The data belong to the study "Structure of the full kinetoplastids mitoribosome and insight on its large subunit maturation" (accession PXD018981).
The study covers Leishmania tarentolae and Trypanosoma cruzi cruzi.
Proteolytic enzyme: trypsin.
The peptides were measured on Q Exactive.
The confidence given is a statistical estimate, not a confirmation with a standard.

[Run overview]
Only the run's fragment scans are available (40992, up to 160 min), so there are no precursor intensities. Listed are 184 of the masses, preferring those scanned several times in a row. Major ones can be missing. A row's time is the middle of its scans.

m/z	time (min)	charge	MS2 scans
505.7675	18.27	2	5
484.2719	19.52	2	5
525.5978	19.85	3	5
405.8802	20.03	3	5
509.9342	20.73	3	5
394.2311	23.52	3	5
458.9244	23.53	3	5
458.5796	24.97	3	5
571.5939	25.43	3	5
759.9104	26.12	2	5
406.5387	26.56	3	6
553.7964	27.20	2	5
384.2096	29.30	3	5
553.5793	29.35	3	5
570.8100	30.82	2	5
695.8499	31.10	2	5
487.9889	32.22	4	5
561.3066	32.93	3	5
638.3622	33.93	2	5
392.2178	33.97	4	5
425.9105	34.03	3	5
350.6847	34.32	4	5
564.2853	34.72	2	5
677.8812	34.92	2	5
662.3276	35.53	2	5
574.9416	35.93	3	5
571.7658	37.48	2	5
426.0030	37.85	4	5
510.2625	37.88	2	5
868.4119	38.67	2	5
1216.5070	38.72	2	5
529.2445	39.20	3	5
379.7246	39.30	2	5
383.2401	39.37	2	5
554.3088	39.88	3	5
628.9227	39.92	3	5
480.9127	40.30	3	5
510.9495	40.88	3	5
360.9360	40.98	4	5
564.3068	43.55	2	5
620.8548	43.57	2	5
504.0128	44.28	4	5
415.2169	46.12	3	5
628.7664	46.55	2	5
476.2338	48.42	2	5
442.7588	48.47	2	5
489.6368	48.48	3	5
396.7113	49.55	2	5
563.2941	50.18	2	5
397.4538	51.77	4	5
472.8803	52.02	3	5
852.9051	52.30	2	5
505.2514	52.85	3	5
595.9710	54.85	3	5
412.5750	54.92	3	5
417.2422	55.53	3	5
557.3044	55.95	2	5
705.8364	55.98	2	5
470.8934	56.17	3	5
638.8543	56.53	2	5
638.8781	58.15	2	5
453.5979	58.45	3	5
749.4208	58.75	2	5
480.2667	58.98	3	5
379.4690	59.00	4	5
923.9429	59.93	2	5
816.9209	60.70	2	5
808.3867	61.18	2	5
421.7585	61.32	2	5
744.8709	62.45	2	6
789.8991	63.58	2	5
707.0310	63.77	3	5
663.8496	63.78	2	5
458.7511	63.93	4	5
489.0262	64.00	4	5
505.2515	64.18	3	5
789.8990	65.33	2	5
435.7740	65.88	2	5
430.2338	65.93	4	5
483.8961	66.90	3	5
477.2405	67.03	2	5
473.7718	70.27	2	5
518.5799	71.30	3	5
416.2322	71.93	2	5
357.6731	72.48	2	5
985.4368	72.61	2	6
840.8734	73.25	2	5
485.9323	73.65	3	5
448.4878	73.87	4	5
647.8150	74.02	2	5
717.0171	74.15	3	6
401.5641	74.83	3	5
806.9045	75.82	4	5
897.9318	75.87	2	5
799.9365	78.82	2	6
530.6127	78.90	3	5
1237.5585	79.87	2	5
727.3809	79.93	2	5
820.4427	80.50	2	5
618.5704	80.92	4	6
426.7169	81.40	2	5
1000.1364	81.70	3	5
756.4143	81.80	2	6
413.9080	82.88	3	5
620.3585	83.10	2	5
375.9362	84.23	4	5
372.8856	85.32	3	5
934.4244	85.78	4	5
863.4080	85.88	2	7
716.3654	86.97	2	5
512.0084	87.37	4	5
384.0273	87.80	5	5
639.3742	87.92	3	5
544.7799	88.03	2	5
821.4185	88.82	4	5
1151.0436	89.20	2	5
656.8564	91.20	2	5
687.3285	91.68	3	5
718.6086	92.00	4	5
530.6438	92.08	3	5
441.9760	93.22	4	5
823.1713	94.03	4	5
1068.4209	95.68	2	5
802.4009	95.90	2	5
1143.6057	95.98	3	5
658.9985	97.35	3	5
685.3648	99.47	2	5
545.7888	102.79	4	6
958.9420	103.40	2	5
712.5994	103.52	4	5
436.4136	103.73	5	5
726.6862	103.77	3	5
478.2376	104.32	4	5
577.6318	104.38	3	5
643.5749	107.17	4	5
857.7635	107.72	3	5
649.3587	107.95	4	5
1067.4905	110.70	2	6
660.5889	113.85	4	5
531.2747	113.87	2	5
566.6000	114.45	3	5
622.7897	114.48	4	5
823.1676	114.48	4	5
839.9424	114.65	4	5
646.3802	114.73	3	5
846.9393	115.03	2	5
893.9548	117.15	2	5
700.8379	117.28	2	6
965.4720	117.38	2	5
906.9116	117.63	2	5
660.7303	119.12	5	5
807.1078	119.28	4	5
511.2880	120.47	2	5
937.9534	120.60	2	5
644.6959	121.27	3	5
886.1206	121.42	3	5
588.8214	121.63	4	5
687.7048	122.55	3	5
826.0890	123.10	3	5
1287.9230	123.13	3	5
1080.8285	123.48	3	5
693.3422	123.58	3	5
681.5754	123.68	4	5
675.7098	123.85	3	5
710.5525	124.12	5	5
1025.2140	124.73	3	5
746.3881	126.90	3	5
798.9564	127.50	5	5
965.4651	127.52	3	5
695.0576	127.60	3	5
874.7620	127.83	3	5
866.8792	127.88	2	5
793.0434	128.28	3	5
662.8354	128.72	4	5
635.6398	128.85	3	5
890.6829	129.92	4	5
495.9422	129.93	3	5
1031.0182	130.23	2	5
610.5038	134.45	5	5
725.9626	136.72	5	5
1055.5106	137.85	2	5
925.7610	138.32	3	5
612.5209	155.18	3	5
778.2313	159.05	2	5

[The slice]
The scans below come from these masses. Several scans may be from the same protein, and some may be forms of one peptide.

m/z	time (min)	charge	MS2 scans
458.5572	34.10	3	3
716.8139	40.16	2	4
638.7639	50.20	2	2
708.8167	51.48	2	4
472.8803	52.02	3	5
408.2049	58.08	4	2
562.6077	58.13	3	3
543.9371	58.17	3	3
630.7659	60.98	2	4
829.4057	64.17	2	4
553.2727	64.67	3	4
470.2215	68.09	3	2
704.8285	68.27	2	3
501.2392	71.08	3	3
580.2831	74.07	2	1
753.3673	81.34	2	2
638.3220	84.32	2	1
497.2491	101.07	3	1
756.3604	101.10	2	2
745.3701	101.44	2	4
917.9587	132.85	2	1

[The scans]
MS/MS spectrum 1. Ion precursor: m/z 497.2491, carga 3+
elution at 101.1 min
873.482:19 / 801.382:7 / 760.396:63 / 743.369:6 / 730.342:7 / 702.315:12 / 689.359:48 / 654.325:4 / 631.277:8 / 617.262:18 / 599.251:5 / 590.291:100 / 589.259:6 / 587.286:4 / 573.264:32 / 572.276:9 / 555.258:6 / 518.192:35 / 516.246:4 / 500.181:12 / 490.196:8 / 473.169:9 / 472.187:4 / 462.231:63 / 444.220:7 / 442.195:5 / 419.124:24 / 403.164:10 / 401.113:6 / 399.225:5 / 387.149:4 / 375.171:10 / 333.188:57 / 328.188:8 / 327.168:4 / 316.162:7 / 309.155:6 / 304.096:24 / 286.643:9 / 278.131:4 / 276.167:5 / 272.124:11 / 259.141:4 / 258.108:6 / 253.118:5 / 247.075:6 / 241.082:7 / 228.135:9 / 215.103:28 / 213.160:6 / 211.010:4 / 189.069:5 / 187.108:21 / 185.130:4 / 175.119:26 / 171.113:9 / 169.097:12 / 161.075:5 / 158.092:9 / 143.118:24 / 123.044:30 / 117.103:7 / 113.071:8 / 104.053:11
Assignment: VDGMDVLAVQEGTR
Assignment confidence: 99%
Annotation: 104.05 [imm. M], 143.12 [AV-CO internal], 158.09 [y1-NH3], 161.08 [GM-CO internal], 171.11 [AV internal], 175.12 [y1], 185.13 [LA internal], 187.11 [a2], 189.07 [GM internal], 213.16 [VL internal], 215.10 [b2], 228.14 [VQ internal], 247.08 [MD internal], 258.11 [QE internal], 259.14 [y2-NH3], 272.12 [b3], 276.17 [y2], 286.64 [y5-H2O²⁺], 304.10 [DGM internal], 316.16 [y3-NH3], 328.19 [DVL internal], 333.19 [y3], 375.17 [a4], 399.23 [DVLA internal], 403.16 [b4], 419.12 [DGMD internal], 444.22 [y4-H2O], 462.23 [y4], 490.20 [a5], 500.18 [b5-H2O], 518.19 [b5], 572.28 [y5-H2O], 573.26 [y5-NH3], 590.29 [y5], 599.25 [b6-H2O], 617.26 [b6], 689.36 [y6], 730.34 [b7], 743.37 [y7-NH3], 760.40 [y7], 801.38 [b8], 873.48 [y8]

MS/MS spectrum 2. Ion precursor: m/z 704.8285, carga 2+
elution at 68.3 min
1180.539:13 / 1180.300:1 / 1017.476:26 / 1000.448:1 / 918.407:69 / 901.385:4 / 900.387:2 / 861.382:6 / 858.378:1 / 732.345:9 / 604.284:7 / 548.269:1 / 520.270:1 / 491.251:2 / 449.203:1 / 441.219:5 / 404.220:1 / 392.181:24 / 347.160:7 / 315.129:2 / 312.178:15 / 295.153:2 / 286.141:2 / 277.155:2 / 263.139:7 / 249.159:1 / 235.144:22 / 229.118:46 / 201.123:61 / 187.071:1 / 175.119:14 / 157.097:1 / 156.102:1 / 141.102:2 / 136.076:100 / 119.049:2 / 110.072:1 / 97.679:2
Assignment: DIYVGEQYEHR
Assignment confidence: 99%
Annotation: 110.07 [imm. H], 136.08 [imm. Y], 157.10 [VG internal], 175.12 [y1], 187.07 [GE internal], 201.12 [a2], 229.12 [b2], 235.14 [YV-CO internal], 249.16 [IY-CO internal], 263.14 [YV internal], 277.16 [IY internal], 286.14 [VGE internal], 295.15 [y2-NH3], 312.18 [y2], 315.13 [GEQ internal], 392.18 [b3], 441.22 [y3], 449.20 [YVGE internal], 491.25 [b4], 548.27 [b5], 604.28 [y4], 732.35 [y5], 861.38 [y6], 901.39 [y7-NH3], 918.41 [y7], 1000.45 [y8-NH3], 1017.48 [y8], 1180.54 [y9]

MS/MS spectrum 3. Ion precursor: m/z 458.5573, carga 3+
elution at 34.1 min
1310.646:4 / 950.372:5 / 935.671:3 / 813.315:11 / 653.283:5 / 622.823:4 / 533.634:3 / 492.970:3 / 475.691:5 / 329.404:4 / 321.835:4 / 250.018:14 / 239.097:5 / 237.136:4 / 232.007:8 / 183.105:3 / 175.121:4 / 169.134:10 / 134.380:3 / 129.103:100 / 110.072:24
Assignment: VKPVHC[+57.0215]FNC[+57.0215]GR
Assignment confidence: 90%
Annotation: 110.07 [imm. H], 175.12 [y1], 475.69 [y7²⁺], 653.28 [y5], 813.32 [y6], 950.37 [y7]

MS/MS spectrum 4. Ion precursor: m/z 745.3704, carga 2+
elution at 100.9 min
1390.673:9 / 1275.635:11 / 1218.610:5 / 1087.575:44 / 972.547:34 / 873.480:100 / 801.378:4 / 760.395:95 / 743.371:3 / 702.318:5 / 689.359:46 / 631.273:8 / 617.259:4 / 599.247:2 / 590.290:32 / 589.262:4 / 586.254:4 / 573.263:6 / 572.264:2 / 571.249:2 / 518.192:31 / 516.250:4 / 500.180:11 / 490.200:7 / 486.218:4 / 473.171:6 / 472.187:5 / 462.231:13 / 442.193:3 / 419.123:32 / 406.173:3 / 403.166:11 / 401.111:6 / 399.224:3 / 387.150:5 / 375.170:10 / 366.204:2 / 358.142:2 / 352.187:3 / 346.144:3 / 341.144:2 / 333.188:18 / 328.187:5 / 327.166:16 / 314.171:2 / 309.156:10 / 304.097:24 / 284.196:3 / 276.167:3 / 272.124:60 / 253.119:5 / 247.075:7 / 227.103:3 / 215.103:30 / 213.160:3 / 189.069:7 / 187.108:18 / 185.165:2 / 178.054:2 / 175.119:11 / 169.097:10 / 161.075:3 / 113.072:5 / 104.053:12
The same neutral mass as scan 1, at another charge and at about the same time. Recurring here: that scan's y1, y2, y3, y4, y5, y6, y7 and y8.
Assignment: VDGMDVLAVQEGTR
Assignment confidence: 99%
Annotation: 104.05 [imm. M], 161.08 [GM-CO internal], 175.12 [y1], 185.17 [VL-CO internal], 187.11 [a2], 189.07 [GM internal], 213.16 [VL internal], 215.10 [b2], 247.08 [MD internal], 272.12 [b3], 276.17 [y2], 284.20 [VLA internal], 304.10 [DGM internal], 328.19 [DVL internal], 333.19 [y3], 346.14 [MDV internal], 375.17 [a4], 399.22 [DVLA internal], 403.17 [b4], 419.12 [DGMD internal], 462.23 [y4], 490.20 [a5], 500.18 [b5-H2O], 518.19 [b5], 573.26 [y5-NH3], 589.26 [a6], 590.29 [y5], 599.25 [b6-H2O], 617.26 [b6], 689.36 [y6], 743.37 [y7-NH3], 760.40 [y7], 801.38 [b8], 873.48 [y8], 972.55 [y9], 1087.58 [y10], 1218.61 [y11], 1275.64 [y12], 1390.67 [y13]

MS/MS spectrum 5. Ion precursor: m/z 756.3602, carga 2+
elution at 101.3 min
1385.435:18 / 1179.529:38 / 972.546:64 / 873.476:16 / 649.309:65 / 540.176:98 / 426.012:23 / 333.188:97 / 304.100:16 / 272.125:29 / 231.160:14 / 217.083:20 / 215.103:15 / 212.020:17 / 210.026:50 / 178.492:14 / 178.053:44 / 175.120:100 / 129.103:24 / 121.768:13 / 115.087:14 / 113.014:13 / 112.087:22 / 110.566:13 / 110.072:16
Assignment: VDGMDVLAVQEGTR with a sodium ion in place of a proton (+21.982 Da) (unlocalised)
Assignment confidence: 40%
Competing matches: anything else [60%]
Annotation: 112.09 [imm. R-NH3], 175.12 [y1], 215.10 [b2], 272.13 [b3], 333.19 [y3], 540.18 [b5], 649.31 [y12²⁺], 873.48 [y8], 972.55 [y9], 1179.53 [b11]

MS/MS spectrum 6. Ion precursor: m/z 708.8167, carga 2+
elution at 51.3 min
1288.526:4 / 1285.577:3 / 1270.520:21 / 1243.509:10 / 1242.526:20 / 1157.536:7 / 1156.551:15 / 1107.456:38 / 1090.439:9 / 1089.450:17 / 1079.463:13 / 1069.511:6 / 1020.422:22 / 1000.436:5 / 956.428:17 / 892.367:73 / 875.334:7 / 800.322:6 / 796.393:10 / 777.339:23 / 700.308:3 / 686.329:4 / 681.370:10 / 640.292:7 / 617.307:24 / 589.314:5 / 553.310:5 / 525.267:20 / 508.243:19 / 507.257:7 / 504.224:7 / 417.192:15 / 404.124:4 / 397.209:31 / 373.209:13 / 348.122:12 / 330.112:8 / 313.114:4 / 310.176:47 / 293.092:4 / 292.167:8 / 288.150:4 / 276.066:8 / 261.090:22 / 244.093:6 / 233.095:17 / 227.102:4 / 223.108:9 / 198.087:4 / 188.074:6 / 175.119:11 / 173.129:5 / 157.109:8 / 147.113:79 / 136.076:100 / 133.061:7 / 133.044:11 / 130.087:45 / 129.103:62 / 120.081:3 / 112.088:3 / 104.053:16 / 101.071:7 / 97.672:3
Assignment: RMESLC[+57.0215]DQSYK
Assignment confidence: 99%
Annotation: 101.07 [imm. Q], 104.05 [imm. M], 112.09 [imm. R-NH3], 129.10 [y1-H2O], 130.09 [y1-NH3], 133.04 [imm. C(cam)], 136.08 [imm. Y], 147.11 [y1], 233.10 [ME-CO internal], 244.09 [DQ internal], 261.09 [ME internal], 276.07 [C[+57.0215]D internal], 288.15 [b2], 292.17 [y2-H2O], 310.18 [y2], 330.11 [MES-H2O internal], 348.12 [MES internal], 397.21 [y3], 404.12 [C[+57.0215]DQ internal], 417.19 [b3], 504.22 [b4], 507.26 [y4-H2O], 508.24 [y4-NH3], 525.27 [y4], 589.31 [a5], 617.31 [b5], 640.29 [y5], 700.31 [precursor-NH3²⁺], 777.34 [b6], 800.32 [y6], 875.33 [b7-NH3], 892.37 [b7], 1000.44 [y8], 1020.42 [b8], 1079.46 [a9], 1089.45 [b9-H2O], 1090.44 [b9-NH3], 1107.46 [b9], 1242.53 [a10], 1243.51 [y10-NH3], 1270.52 [b10]

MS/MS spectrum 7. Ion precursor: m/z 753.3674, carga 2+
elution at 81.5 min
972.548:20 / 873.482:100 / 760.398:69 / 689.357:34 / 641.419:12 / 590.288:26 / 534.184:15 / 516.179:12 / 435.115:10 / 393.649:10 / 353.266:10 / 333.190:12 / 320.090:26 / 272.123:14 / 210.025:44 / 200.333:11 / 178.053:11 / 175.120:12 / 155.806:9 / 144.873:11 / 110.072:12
Compared with scan 4, this peptide measures about 15.99 Da heavier. Shared peaks include scan 4's b3, y1, y3, y5, y6, y7, y8 and y9. Moved by the same mass: that scan's b5 to 534.18.
Assignment: VDGM[+15.9949]DVLAVQEGTR
Assignment confidence: 99%
Annotation: 175.12 [y1], 272.12 [b3], 320.09 [DGM[+15.9949] internal], 333.19 [y3], 435.12 [DGM[+15.9949]D internal], 516.18 [b5-H2O], 534.18 [b5], 590.29 [y5], 689.36 [y6], 760.40 [y7], 873.48 [y8], 972.55 [y9]

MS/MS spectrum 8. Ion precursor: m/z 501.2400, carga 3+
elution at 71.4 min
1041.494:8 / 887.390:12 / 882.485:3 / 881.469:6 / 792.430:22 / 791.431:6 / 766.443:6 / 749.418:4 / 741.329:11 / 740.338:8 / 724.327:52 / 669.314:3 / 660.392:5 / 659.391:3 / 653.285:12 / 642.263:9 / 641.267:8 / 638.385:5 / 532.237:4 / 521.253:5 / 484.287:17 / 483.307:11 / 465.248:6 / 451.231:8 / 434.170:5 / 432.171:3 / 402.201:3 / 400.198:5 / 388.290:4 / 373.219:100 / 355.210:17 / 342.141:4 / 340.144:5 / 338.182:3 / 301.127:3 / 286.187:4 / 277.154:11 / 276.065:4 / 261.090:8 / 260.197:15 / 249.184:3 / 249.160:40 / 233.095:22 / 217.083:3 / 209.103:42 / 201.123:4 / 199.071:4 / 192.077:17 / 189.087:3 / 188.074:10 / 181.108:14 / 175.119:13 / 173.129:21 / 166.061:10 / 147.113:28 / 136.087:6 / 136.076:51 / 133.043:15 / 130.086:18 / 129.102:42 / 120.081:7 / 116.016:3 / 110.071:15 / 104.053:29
Assignment: MESLC[+57.0215]DQSYKLK
Assignment confidence: 99%
Annotation: 104.05 [imm. M], 129.10 [y1-H2O], 130.09 [y1-NH3], 133.04 [imm. C(cam)], 136.08 [imm. Y], 147.11 [y1], 233.10 [a2], 260.20 [y2], 261.09 [b2], 388.29 [y3], 521.25 [y8²⁺], 638.39 [y5], 749.42 [y6-NH3], 766.44 [y6], 881.47 [y7], 1041.49 [y8]

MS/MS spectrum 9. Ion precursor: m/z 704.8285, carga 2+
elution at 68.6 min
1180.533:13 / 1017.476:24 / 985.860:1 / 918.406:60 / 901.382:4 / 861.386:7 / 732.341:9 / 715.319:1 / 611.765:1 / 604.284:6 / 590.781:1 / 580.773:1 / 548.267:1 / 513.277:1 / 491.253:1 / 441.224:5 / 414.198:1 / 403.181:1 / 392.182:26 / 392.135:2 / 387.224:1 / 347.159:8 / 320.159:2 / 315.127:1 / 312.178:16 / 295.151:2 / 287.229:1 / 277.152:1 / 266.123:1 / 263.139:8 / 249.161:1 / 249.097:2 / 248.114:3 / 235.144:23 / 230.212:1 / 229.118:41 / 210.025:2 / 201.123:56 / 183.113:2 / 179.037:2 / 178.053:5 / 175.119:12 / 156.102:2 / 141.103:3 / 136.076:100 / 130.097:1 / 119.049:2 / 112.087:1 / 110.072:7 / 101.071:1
The same precursor as scan 2 and at about the same time. The peaks in common include that scan's y2, y3, y4, y5, y6, y7, y8 and y9.
Assignment: DIYVGEQYEHR
Assignment confidence: 99%
Annotation: 101.07 [imm. Q], 110.07 [imm. H], 112.09 [imm. R-NH3], 136.08 [imm. Y], 175.12 [y1], 201.12 [a2], 229.12 [b2], 235.14 [YV-CO internal], 249.16 [IY-CO internal], 263.14 [YV internal], 277.15 [IY internal], 295.15 [y2-NH3], 312.18 [y2], 315.13 [GEQ internal], 320.16 [YVG internal], 392.18 [b3], 414.20 [VGEQ internal], 441.22 [y3], 491.25 [b4], 548.27 [b5], 604.28 [y4], 715.32 [y5-NH3], 732.34 [y5], 861.39 [y6], 901.38 [y7-NH3], 918.41 [y7], 1017.48 [y8], 1180.53 [y9]

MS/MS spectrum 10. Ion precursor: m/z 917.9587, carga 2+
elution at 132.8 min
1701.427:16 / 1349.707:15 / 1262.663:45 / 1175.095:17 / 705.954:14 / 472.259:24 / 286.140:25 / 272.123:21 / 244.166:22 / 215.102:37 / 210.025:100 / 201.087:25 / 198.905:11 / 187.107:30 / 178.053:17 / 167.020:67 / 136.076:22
Assignment: DVAEASPVYGLNFPMPK
Assignment confidence: 90%
Annotation: 136.08 [imm. Y], 187.11 [a2], 201.09 [AE internal], 215.10 [b2], 244.17 [y2], 272.12 [AEA internal], 286.14 [b3], 472.26 [y4], 1262.66 [y11]

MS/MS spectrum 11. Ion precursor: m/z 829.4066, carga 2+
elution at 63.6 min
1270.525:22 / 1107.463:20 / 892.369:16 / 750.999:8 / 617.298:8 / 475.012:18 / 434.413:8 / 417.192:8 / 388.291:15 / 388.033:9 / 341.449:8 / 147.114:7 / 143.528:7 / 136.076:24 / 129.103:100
Against scan 8, the neutral mass is about 156.10 Da heavier. Shared peaks include scan 8's y1 and y3. Moved by the same mass: that scan's b2 to 417.19 (b3 here).
Assignment: RMESLC[+57.0215]DQSYKLK
Assignment confidence: 99%
Annotation: 129.10 [y1-H2O], 136.08 [imm. Y], 147.11 [y1], 388.29 [y3], 417.19 [b3], 892.37 [b7], 1107.46 [b9], 1270.53 [b10]

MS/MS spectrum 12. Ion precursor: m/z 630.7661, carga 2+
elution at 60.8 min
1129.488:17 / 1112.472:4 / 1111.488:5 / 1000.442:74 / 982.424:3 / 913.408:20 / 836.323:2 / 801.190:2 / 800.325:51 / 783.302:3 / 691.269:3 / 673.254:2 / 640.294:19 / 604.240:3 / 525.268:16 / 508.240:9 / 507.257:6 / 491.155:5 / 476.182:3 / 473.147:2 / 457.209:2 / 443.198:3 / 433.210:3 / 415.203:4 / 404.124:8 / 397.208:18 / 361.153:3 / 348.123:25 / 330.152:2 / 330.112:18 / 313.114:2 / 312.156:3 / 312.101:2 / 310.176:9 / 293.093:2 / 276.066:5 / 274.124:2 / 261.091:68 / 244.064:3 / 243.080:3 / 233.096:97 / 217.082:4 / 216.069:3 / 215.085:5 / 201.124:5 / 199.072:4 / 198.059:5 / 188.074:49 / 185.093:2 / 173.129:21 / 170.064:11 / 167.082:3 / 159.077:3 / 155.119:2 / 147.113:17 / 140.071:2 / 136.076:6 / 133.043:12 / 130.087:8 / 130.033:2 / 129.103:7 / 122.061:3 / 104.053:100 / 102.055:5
Compared with scan 6, the neutral mass is about 156.10 Da lighter. The peaks in common include scan 6's y1, y2, y3, y4, y5, y6 and y8. Shifted by that mass: that scan's b3 to 261.09 (b2 here), b4 to 348.12 (b3 here).
Assignment: MESLC[+57.0215]DQSYK
Assignment confidence: 99%
Annotation: 102.06 [imm. E], 104.05 [imm. M], 129.10 [y1-H2O], 130.09 [y1-NH3], 133.04 [imm. C(cam)], 136.08 [imm. Y], 147.11 [y1], 173.13 [SL-CO internal], 199.07 [ES-H2O internal], 201.12 [SL internal], 217.08 [ES internal], 233.10 [a2], 243.08 [b2-H2O], 261.09 [b2], 274.12 [LC[+57.0215] internal], 276.07 [C[+57.0215]D internal], 310.18 [y2], 330.11 [b3-H2O], 348.12 [b3], 361.15 [SLC[+57.0215] internal], 397.21 [y3], 404.12 [C[+57.0215]DQ internal], 443.20 [b4-H2O], 457.21 [y7²⁺], 476.18 [SLC[+57.0215]D internal], 491.16 [C[+57.0215]DQS internal], 507.26 [y4-H2O], 508.24 [y4-NH3], 525.27 [y4], 640.29 [y5], 783.30 [y6-NH3], 800.33 [y6], 913.41 [y7], 982.42 [y8-H2O], 1000.44 [y8], 1129.49 [y9]

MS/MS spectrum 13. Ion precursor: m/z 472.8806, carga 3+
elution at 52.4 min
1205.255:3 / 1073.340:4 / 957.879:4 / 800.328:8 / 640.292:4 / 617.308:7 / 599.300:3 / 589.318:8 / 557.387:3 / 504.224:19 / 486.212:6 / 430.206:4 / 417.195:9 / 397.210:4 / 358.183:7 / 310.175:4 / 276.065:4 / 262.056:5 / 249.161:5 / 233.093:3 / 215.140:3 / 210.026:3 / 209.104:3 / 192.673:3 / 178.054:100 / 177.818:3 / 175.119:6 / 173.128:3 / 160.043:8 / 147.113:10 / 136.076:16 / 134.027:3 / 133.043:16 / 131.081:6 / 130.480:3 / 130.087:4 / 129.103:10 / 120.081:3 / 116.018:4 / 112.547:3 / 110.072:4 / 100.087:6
Same neutral mass as scan 6, at another charge. The peaks in common include scan 6's b3, b4, b5, y1, y2, y3, y5 and y6.
Assignment: RMESLC[+57.0215]DQSYK
Assignment confidence: 99%
Annotation: 129.10 [y1-H2O], 130.09 [y1-NH3], 133.04 [imm. C(cam)], 136.08 [imm. Y], 147.11 [y1], 310.18 [y2], 397.21 [y3], 417.20 [b3], 486.21 [b4-H2O], 504.22 [b4], 589.32 [a5], 599.30 [b5-H2O], 617.31 [b5], 640.29 [y5], 800.33 [y6]

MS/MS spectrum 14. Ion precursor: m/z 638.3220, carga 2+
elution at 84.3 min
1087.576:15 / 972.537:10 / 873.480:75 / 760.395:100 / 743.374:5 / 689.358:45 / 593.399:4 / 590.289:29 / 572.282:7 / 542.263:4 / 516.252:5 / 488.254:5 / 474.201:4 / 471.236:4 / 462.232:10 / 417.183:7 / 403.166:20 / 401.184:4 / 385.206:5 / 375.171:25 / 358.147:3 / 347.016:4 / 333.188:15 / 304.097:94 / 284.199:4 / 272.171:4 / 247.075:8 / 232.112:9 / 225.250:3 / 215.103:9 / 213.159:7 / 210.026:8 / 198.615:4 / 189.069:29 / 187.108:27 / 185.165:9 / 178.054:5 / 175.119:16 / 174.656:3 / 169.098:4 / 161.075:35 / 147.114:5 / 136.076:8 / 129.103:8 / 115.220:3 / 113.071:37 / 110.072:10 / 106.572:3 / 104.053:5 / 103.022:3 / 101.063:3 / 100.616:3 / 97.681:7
Relative to scan 1, this peptide measures about 214.10 Da lighter. The peaks in common include that scan's y1, y3, y4, y5, y6, y7 and y8. Shifted by that mass: scan 1's b4 to 189.07 (b2 here), b5 to 304.10 (b3 here), b6 to 403.17 (b4 here), b7 to 516.25 (b5 here).
Assignment: GMDVLAVQEGTR
Assignment confidence: 99%
Annotation: 104.05 [imm. M], 161.08 [a2], 175.12 [y1], 185.17 [VL-CO internal], 187.11 [DV-CO internal], 189.07 [b2], 213.16 [VL internal], 215.10 [DV internal], 247.08 [MD internal], 284.20 [VLA internal], 304.10 [b3], 333.19 [y3], 375.17 [a4], 403.17 [b4], 462.23 [y4], 488.25 [a5], 516.25 [b5], 572.28 [y5-H2O], 590.29 [y5], 689.36 [y6], 743.37 [y7-NH3], 760.40 [y7], 873.48 [y8], 1087.58 [y10]

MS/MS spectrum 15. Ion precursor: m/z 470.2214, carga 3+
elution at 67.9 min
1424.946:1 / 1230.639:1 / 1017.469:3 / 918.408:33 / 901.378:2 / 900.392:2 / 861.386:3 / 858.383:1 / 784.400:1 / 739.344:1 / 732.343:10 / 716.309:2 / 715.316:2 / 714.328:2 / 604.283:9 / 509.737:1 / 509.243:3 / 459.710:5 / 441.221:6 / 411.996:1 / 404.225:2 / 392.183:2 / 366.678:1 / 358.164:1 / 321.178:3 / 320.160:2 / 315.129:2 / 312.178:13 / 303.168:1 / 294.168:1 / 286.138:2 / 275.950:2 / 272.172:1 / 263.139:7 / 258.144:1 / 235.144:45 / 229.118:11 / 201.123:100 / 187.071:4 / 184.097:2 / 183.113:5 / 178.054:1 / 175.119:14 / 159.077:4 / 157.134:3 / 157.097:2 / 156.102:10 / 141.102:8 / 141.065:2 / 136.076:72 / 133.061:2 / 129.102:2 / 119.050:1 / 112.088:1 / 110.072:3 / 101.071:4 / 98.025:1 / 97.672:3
The same neutral mass as scan 2, in a different charge state and at about the same time. Shared peaks include that scan's y1, y2, y3, y4, y5, y6, y7 and y8.
Assignment: DIYVGEQYEHR
Assignment confidence: 99%
Annotation: 101.07 [imm. Q], 110.07 [imm. H], 112.09 [imm. R-NH3], 129.10 [VG-CO internal], 136.08 [imm. Y], 157.10 [VG internal], 159.08 [GE-CO internal], 175.12 [y1], 187.07 [GE internal], 201.12 [a2], 229.12 [b2], 235.14 [YV-CO internal], 263.14 [YV internal], 286.14 [VGE internal], 294.17 [y2-H2O], 312.18 [y2], 315.13 [GEQ internal], 320.16 [YVG internal], 358.16 [y5-NH3²⁺], 366.68 [y5²⁺], 392.18 [b3], 441.22 [y3], 459.71 [y7²⁺], 509.24 [y8²⁺], 604.28 [y4], 714.33 [y5-H2O], 715.32 [y5-NH3], 732.34 [y5], 861.39 [y6], 900.39 [y7-H2O], 901.38 [y7-NH3], 918.41 [y7], 1017.47 [y8]

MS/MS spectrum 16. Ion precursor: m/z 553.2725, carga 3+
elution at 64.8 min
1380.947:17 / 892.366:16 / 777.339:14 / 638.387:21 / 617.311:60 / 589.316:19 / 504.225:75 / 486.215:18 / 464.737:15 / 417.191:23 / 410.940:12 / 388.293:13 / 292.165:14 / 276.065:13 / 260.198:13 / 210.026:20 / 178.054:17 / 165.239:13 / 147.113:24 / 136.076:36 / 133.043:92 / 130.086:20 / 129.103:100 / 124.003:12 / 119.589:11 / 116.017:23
Same neutral mass as scan 11, in a different charge state. Shared peaks include scan 11's b3, b7, y1 and y3.
Assignment: RMESLC[+57.0215]DQSYKLK
Assignment confidence: 99%
Annotation: 129.10 [y1-H2O], 130.09 [y1-NH3], 133.04 [imm. C(cam)], 136.08 [imm. Y], 147.11 [y1], 260.20 [y2], 276.07 [C[+57.0215]D internal], 292.17 [YK internal], 388.29 [y3], 417.19 [b3], 486.22 [b4-H2O], 504.23 [b4], 589.32 [a5], 617.31 [b5], 638.39 [y5], 777.34 [b6], 892.37 [b7]

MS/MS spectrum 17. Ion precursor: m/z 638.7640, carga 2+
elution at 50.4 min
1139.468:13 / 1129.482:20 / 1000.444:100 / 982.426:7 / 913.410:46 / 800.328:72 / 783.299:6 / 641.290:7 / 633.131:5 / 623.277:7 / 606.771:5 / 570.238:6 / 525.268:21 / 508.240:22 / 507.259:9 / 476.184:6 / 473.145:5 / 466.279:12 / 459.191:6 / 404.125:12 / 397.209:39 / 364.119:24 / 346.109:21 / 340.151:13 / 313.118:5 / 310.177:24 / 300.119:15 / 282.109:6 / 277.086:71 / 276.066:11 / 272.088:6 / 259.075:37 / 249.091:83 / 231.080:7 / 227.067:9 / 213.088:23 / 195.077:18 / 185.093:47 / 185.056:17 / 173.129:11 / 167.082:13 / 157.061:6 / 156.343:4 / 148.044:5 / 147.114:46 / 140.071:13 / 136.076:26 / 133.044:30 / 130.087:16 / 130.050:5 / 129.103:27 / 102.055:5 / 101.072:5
Compared with scan 12, the neutral mass is about 16.00 Da heavier. The peaks in common include that scan's y1, y2, y3, y4, y6, y7, y8 and y9. Moved by the same mass: that scan's b2 to 277.09, b3 to 364.12.
Assignment: M[+15.9949]ESLC[+57.0215]DQSYK
Assignment confidence: 99%
Annotation: 101.07 [imm. Q], 102.06 [imm. E], 129.10 [y1-H2O], 130.09 [y1-NH3], 133.04 [imm. C(cam)], 136.08 [imm. Y], 147.11 [y1], 213.09 [b2-CH4SO], 249.09 [a2], 259.08 [b2-H2O], 276.07 [C[+57.0215]D internal], 277.09 [b2], 300.12 [b3-CH4SO], 310.18 [y2], 346.11 [b3-H2O], 364.12 [b3], 397.21 [y3], 404.13 [C[+57.0215]DQ internal], 459.19 [b4-H2O], 476.18 [SLC[+57.0215]D internal], 507.26 [y4-H2O], 508.24 [y4-NH3], 525.27 [y4], 783.30 [y6-NH3], 800.33 [y6], 913.41 [y7], 982.43 [y8-H2O], 1000.44 [y8], 1129.48 [y9]

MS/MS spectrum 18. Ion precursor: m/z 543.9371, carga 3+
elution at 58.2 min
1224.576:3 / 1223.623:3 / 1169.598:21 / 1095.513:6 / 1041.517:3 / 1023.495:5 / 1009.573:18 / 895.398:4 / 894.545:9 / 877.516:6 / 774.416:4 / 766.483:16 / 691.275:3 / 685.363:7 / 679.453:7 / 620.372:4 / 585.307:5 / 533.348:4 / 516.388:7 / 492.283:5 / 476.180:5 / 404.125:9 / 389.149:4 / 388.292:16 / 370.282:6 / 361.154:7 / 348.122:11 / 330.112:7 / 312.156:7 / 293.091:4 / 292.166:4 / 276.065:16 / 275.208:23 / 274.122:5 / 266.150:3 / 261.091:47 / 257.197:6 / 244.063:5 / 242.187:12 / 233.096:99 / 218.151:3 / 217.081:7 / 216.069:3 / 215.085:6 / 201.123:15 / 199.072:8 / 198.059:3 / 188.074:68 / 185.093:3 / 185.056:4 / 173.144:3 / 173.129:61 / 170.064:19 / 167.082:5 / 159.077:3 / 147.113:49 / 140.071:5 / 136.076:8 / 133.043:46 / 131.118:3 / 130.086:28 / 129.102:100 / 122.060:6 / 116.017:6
Against scan 8, this peptide measures about 128.09 Da heavier. The peaks in common include that scan's b2 and y1. Moved by the same mass: that scan's y2 to 388.29 (y3 here), y3 to 516.39 (y4 here), y5 to 766.48 (y6 here), y6 to 894.55 (y7 here), y7 to 1009.57 (y8 here).
Assignment: MESLC[+57.0215]DQSYKLKK
Assignment confidence: 99%
Annotation: 129.10 [y1-H2O], 130.09 [y1-NH3], 133.04 [imm. C(cam)], 136.08 [imm. Y], 147.11 [y1], 173.13 [SL-CO internal], 199.07 [ES-H2O internal], 201.12 [SL internal], 217.08 [ES internal], 233.10 [a2], 242.19 [KL internal], 257.20 [y2-H2O], 261.09 [b2], 274.12 [LC[+57.0215] internal], 275.21 [y2], 276.07 [C[+57.0215]D internal], 292.17 [YK internal], 330.11 [b3-H2O], 348.12 [b3], 361.15 [SLC[+57.0215] internal], 370.28 [y3-H2O], 388.29 [y3], 389.15 [LC[+57.0215]D internal], 404.13 [C[+57.0215]DQ internal], 476.18 [SLC[+57.0215]D internal], 492.28 [SYKL internal], 516.39 [y4], 533.35 [YKLK internal], 585.31 [y9²⁺], 679.45 [y5], 685.36 [y11²⁺], 766.48 [y6], 877.52 [y7-NH3], 894.55 [y7], 1009.57 [y8], 1169.60 [y9]

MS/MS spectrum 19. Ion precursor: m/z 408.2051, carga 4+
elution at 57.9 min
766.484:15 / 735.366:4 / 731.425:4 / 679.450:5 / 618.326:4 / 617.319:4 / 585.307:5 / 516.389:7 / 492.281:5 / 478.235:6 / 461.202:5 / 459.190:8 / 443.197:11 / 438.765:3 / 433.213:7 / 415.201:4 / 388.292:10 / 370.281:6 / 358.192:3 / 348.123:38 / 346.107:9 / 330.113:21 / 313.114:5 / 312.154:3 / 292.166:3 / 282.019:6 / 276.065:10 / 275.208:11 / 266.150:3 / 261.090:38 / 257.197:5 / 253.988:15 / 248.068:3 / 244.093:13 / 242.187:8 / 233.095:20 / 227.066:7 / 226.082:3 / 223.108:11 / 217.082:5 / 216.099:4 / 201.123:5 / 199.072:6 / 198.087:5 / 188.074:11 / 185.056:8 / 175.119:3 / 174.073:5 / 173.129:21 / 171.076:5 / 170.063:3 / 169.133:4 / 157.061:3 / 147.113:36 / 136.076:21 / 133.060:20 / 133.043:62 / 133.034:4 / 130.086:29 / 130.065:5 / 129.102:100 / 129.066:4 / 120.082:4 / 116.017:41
Same neutral mass as scan 18, in a different charge state and at about the same time. The peaks in common include that scan's b3, y1, y2, y3, y4, y5, y6 and y9²⁺.
Assignment: MESLC[+57.0215]DQSYKLKK
Assignment confidence: 99%
Annotation: 129.10 [y1-H2O], 130.09 [y1-NH3], 133.04 [imm. C(cam)], 136.08 [imm. Y], 147.11 [y1], 233.10 [a2], 257.20 [y2-H2O], 261.09 [b2], 275.21 [y2], 330.11 [b3-H2O], 348.12 [b3], 370.28 [y3-H2O], 388.29 [y3], 433.21 [a4], 438.77 [y7-H2O²⁺], 443.20 [b4-H2O], 461.20 [b4], 492.28 [SYKL internal], 516.39 [y4], 585.31 [y9²⁺], 679.45 [y5], 766.48 [y6]

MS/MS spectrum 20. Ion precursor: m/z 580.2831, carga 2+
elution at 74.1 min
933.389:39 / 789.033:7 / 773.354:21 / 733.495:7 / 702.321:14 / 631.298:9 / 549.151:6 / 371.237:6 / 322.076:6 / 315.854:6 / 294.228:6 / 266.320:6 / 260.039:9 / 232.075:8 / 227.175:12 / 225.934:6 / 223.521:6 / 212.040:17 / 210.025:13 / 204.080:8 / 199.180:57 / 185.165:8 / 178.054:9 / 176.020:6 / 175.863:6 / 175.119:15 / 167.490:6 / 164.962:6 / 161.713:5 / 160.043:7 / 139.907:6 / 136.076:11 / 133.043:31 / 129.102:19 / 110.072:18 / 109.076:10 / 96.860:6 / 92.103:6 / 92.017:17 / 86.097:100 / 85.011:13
Assignment: LLC[+57.0215]AYNYSR
Assignment confidence: 98%
Annotation: 86.10 [imm. L/I], 133.04 [imm. C(cam)], 136.08 [imm. Y], 175.12 [y1], 199.18 [a2], 204.08 [C[+57.0215]A-CO internal], 227.18 [b2], 232.08 [C[+57.0215]A internal], 702.32 [y5], 773.35 [y6], 933.39 [y7]

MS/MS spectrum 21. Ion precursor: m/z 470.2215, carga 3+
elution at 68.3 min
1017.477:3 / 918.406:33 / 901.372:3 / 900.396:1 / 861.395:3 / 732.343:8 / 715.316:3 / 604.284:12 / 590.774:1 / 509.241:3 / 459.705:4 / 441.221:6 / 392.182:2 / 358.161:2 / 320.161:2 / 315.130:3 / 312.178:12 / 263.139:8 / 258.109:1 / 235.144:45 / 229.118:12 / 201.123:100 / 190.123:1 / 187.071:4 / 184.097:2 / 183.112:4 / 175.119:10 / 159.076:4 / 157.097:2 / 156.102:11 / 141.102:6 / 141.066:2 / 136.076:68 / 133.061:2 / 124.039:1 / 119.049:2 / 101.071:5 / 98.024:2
Same neutral mass as scan 2, at another charge and at about the same time. Recurring here: scan 2's b3, y1, y2, y3, y4, y5, y7 and y8.
Assignment: DIYVGEQYEHR
Assignment confidence: 99%
Annotation: 101.07 [imm. Q], 136.08 [imm. Y], 157.10 [VG internal], 159.08 [GE-CO internal], 175.12 [y1], 187.07 [GE internal], 201.12 [a2], 229.12 [b2], 235.14 [YV-CO internal], 258.11 [EQ internal], 263.14 [YV internal], 312.18 [y2], 315.13 [GEQ internal], 320.16 [YVG internal], 358.16 [y5-NH3²⁺], 392.18 [b3], 441.22 [y3], 459.71 [y7²⁺], 509.24 [y8²⁺], 590.77 [y9²⁺], 604.28 [y4], 715.32 [y5-NH3], 732.34 [y5], 900.40 [y7-H2O], 901.37 [y7-NH3], 918.41 [y7], 1017.48 [y8]

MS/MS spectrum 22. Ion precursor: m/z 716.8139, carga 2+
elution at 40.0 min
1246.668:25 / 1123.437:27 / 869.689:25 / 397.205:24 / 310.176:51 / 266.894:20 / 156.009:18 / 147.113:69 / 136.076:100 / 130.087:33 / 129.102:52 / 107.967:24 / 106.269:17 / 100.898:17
Against scan 13, this peptide measures about 15.99 Da heavier. Recurring here: scan 13's y1, y2 and y3.
Assignment: RM[+15.9949]ESLC[+57.0215]DQSYK
Assignment confidence: 90%
Annotation: 129.10 [y1-H2O], 130.09 [y1-NH3], 136.08 [imm. Y], 147.11 [y1], 310.18 [y2], 397.21 [y3], 1123.44 [b9]

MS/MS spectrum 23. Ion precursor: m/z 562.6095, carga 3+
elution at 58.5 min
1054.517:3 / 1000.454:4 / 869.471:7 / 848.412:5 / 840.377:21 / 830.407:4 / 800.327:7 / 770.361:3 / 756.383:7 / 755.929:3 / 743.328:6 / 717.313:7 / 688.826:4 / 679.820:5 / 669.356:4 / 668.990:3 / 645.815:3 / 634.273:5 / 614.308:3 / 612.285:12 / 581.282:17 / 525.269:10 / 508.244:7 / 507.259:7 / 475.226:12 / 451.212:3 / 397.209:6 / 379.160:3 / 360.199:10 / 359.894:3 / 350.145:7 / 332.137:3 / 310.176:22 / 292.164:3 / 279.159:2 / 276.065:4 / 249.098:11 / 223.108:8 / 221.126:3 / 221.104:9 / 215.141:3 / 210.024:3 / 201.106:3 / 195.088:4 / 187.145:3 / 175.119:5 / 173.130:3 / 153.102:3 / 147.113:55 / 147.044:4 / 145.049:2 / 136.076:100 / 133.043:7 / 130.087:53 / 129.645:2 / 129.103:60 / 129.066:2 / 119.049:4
Against scan 13, the neutral mass is about 269.19 Da heavier. Shared peaks include scan 13's y1, y2, y3 and y6.
Assignment: IRRMESLC[+57.0215]DQSYK
Assignment confidence: 99%
Annotation: 129.10 [y1-H2O], 130.09 [y1-NH3], 133.04 [imm. C(cam)], 136.08 [imm. Y], 147.11 [y1], 276.07 [C[+57.0215]D internal], 292.16 [y2-H2O], 310.18 [y2], 379.16 [QSY internal], 397.21 [y3], 507.26 [y4-H2O], 508.24 [y4-NH3], 525.27 [y4], 581.28 [b9²⁺], 669.36 [b5-NH3], 679.82 [b11-H2O²⁺], 688.83 [b11²⁺], 756.38 [b6-NH3], 770.36 [b12²⁺], 800.33 [y6], 869.47 [b7-NH3], 1000.45 [y8]

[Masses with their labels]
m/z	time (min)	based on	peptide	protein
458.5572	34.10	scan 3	VKPVHC[+57.0215]FNC[+57.0215]GR	40S ribosomal protein S26 (A0A640KN78)
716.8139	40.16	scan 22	RM[+15.9949]ESLC[+57.0215]DQSYK	Pyruvate dehydrogenase E1 component subunit alpha (O96865)
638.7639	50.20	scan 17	M[+15.9949]ESLC[+57.0215]DQSYK	Pyruvate dehydrogenase E1 component subunit alpha (O96865)
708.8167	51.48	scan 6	RMESLC[+57.0215]DQSYK	Pyruvate dehydrogenase E1 component subunit alpha (O96865)
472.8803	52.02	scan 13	RMESLC[+57.0215]DQSYK	Pyruvate dehydrogenase E1 component subunit alpha (O96865)
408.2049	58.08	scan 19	MESLC[+57.0215]DQSYKLKK	Pyruvate dehydrogenase E1 component subunit alpha (O96865)
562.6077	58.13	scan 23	IRRMESLC[+57.0215]DQSYK	Pyruvate dehydrogenase E1 component subunit alpha (O96865)
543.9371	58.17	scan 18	MESLC[+57.0215]DQSYKLKK	Pyruvate dehydrogenase E1 component subunit alpha (O96865)
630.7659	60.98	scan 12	MESLC[+57.0215]DQSYK	Pyruvate dehydrogenase E1 component subunit alpha (O96865)
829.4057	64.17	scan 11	RMESLC[+57.0215]DQSYKLK	Pyruvate dehydrogenase E1 component subunit alpha (O96865)
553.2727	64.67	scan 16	RMESLC[+57.0215]DQSYKLK	Pyruvate dehydrogenase E1 component subunit alpha (O96865)
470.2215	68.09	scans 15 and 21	DIYVGEQYEHR	Pyruvate dehydrogenase E1 component subunit alpha (O96865)
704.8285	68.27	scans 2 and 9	DIYVGEQYEHR	Pyruvate dehydrogenase E1 component subunit alpha (O96865)
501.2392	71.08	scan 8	MESLC[+57.0215]DQSYKLK	Pyruvate dehydrogenase E1 component subunit alpha (O96865)
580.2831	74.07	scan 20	LLC[+57.0215]AYNYSR	Uncharacterized protein (A0A640K9F6)
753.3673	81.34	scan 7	VDGM[+15.9949]DVLAVQEGTR	Pyruvate dehydrogenase E1 component subunit alpha (O96865)
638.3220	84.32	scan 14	GMDVLAVQEGTR	Pyruvate dehydrogenase E1 component subunit alpha (O96865)
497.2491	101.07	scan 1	VDGMDVLAVQEGTR	Pyruvate dehydrogenase E1 component subunit alpha (O96865)
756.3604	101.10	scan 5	VDGMDVLAVQEGTR + a sodium ion in place of a proton (+21.982 Da) (site open) (only a guess)	Pyruvate dehydrogenase E1 component subunit alpha (O96865), if the peptide is right
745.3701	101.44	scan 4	VDGMDVLAVQEGTR	Pyruvate dehydrogenase E1 component subunit alpha (O96865)
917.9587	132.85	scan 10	DVAEASPVYGLNFPMPK	40S ribosomal protein S26 (A0A640KN78)

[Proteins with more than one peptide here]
- Scans 1, 2, 4, 6, 7, 8, 9, 11, 12, 13, 14, 15, 16, 17, 18, 19, 21, 22 and 23: 9 peptides of Pyruvate dehydrogenase E1 component subunit alpha (C3747_2g671, O96865, Trypanosoma cruzi). These scans cover residues 57-72, 245-258 and 358-368 of its 378 residues. Scan 5 may belong here too.
- Scans 3 and 10: 2 peptides of 40S ribosomal protein S26 (LtaPh_3032300, A0A640KN78). These scans cover residues 139-149 and 173-189 of its 231 residues.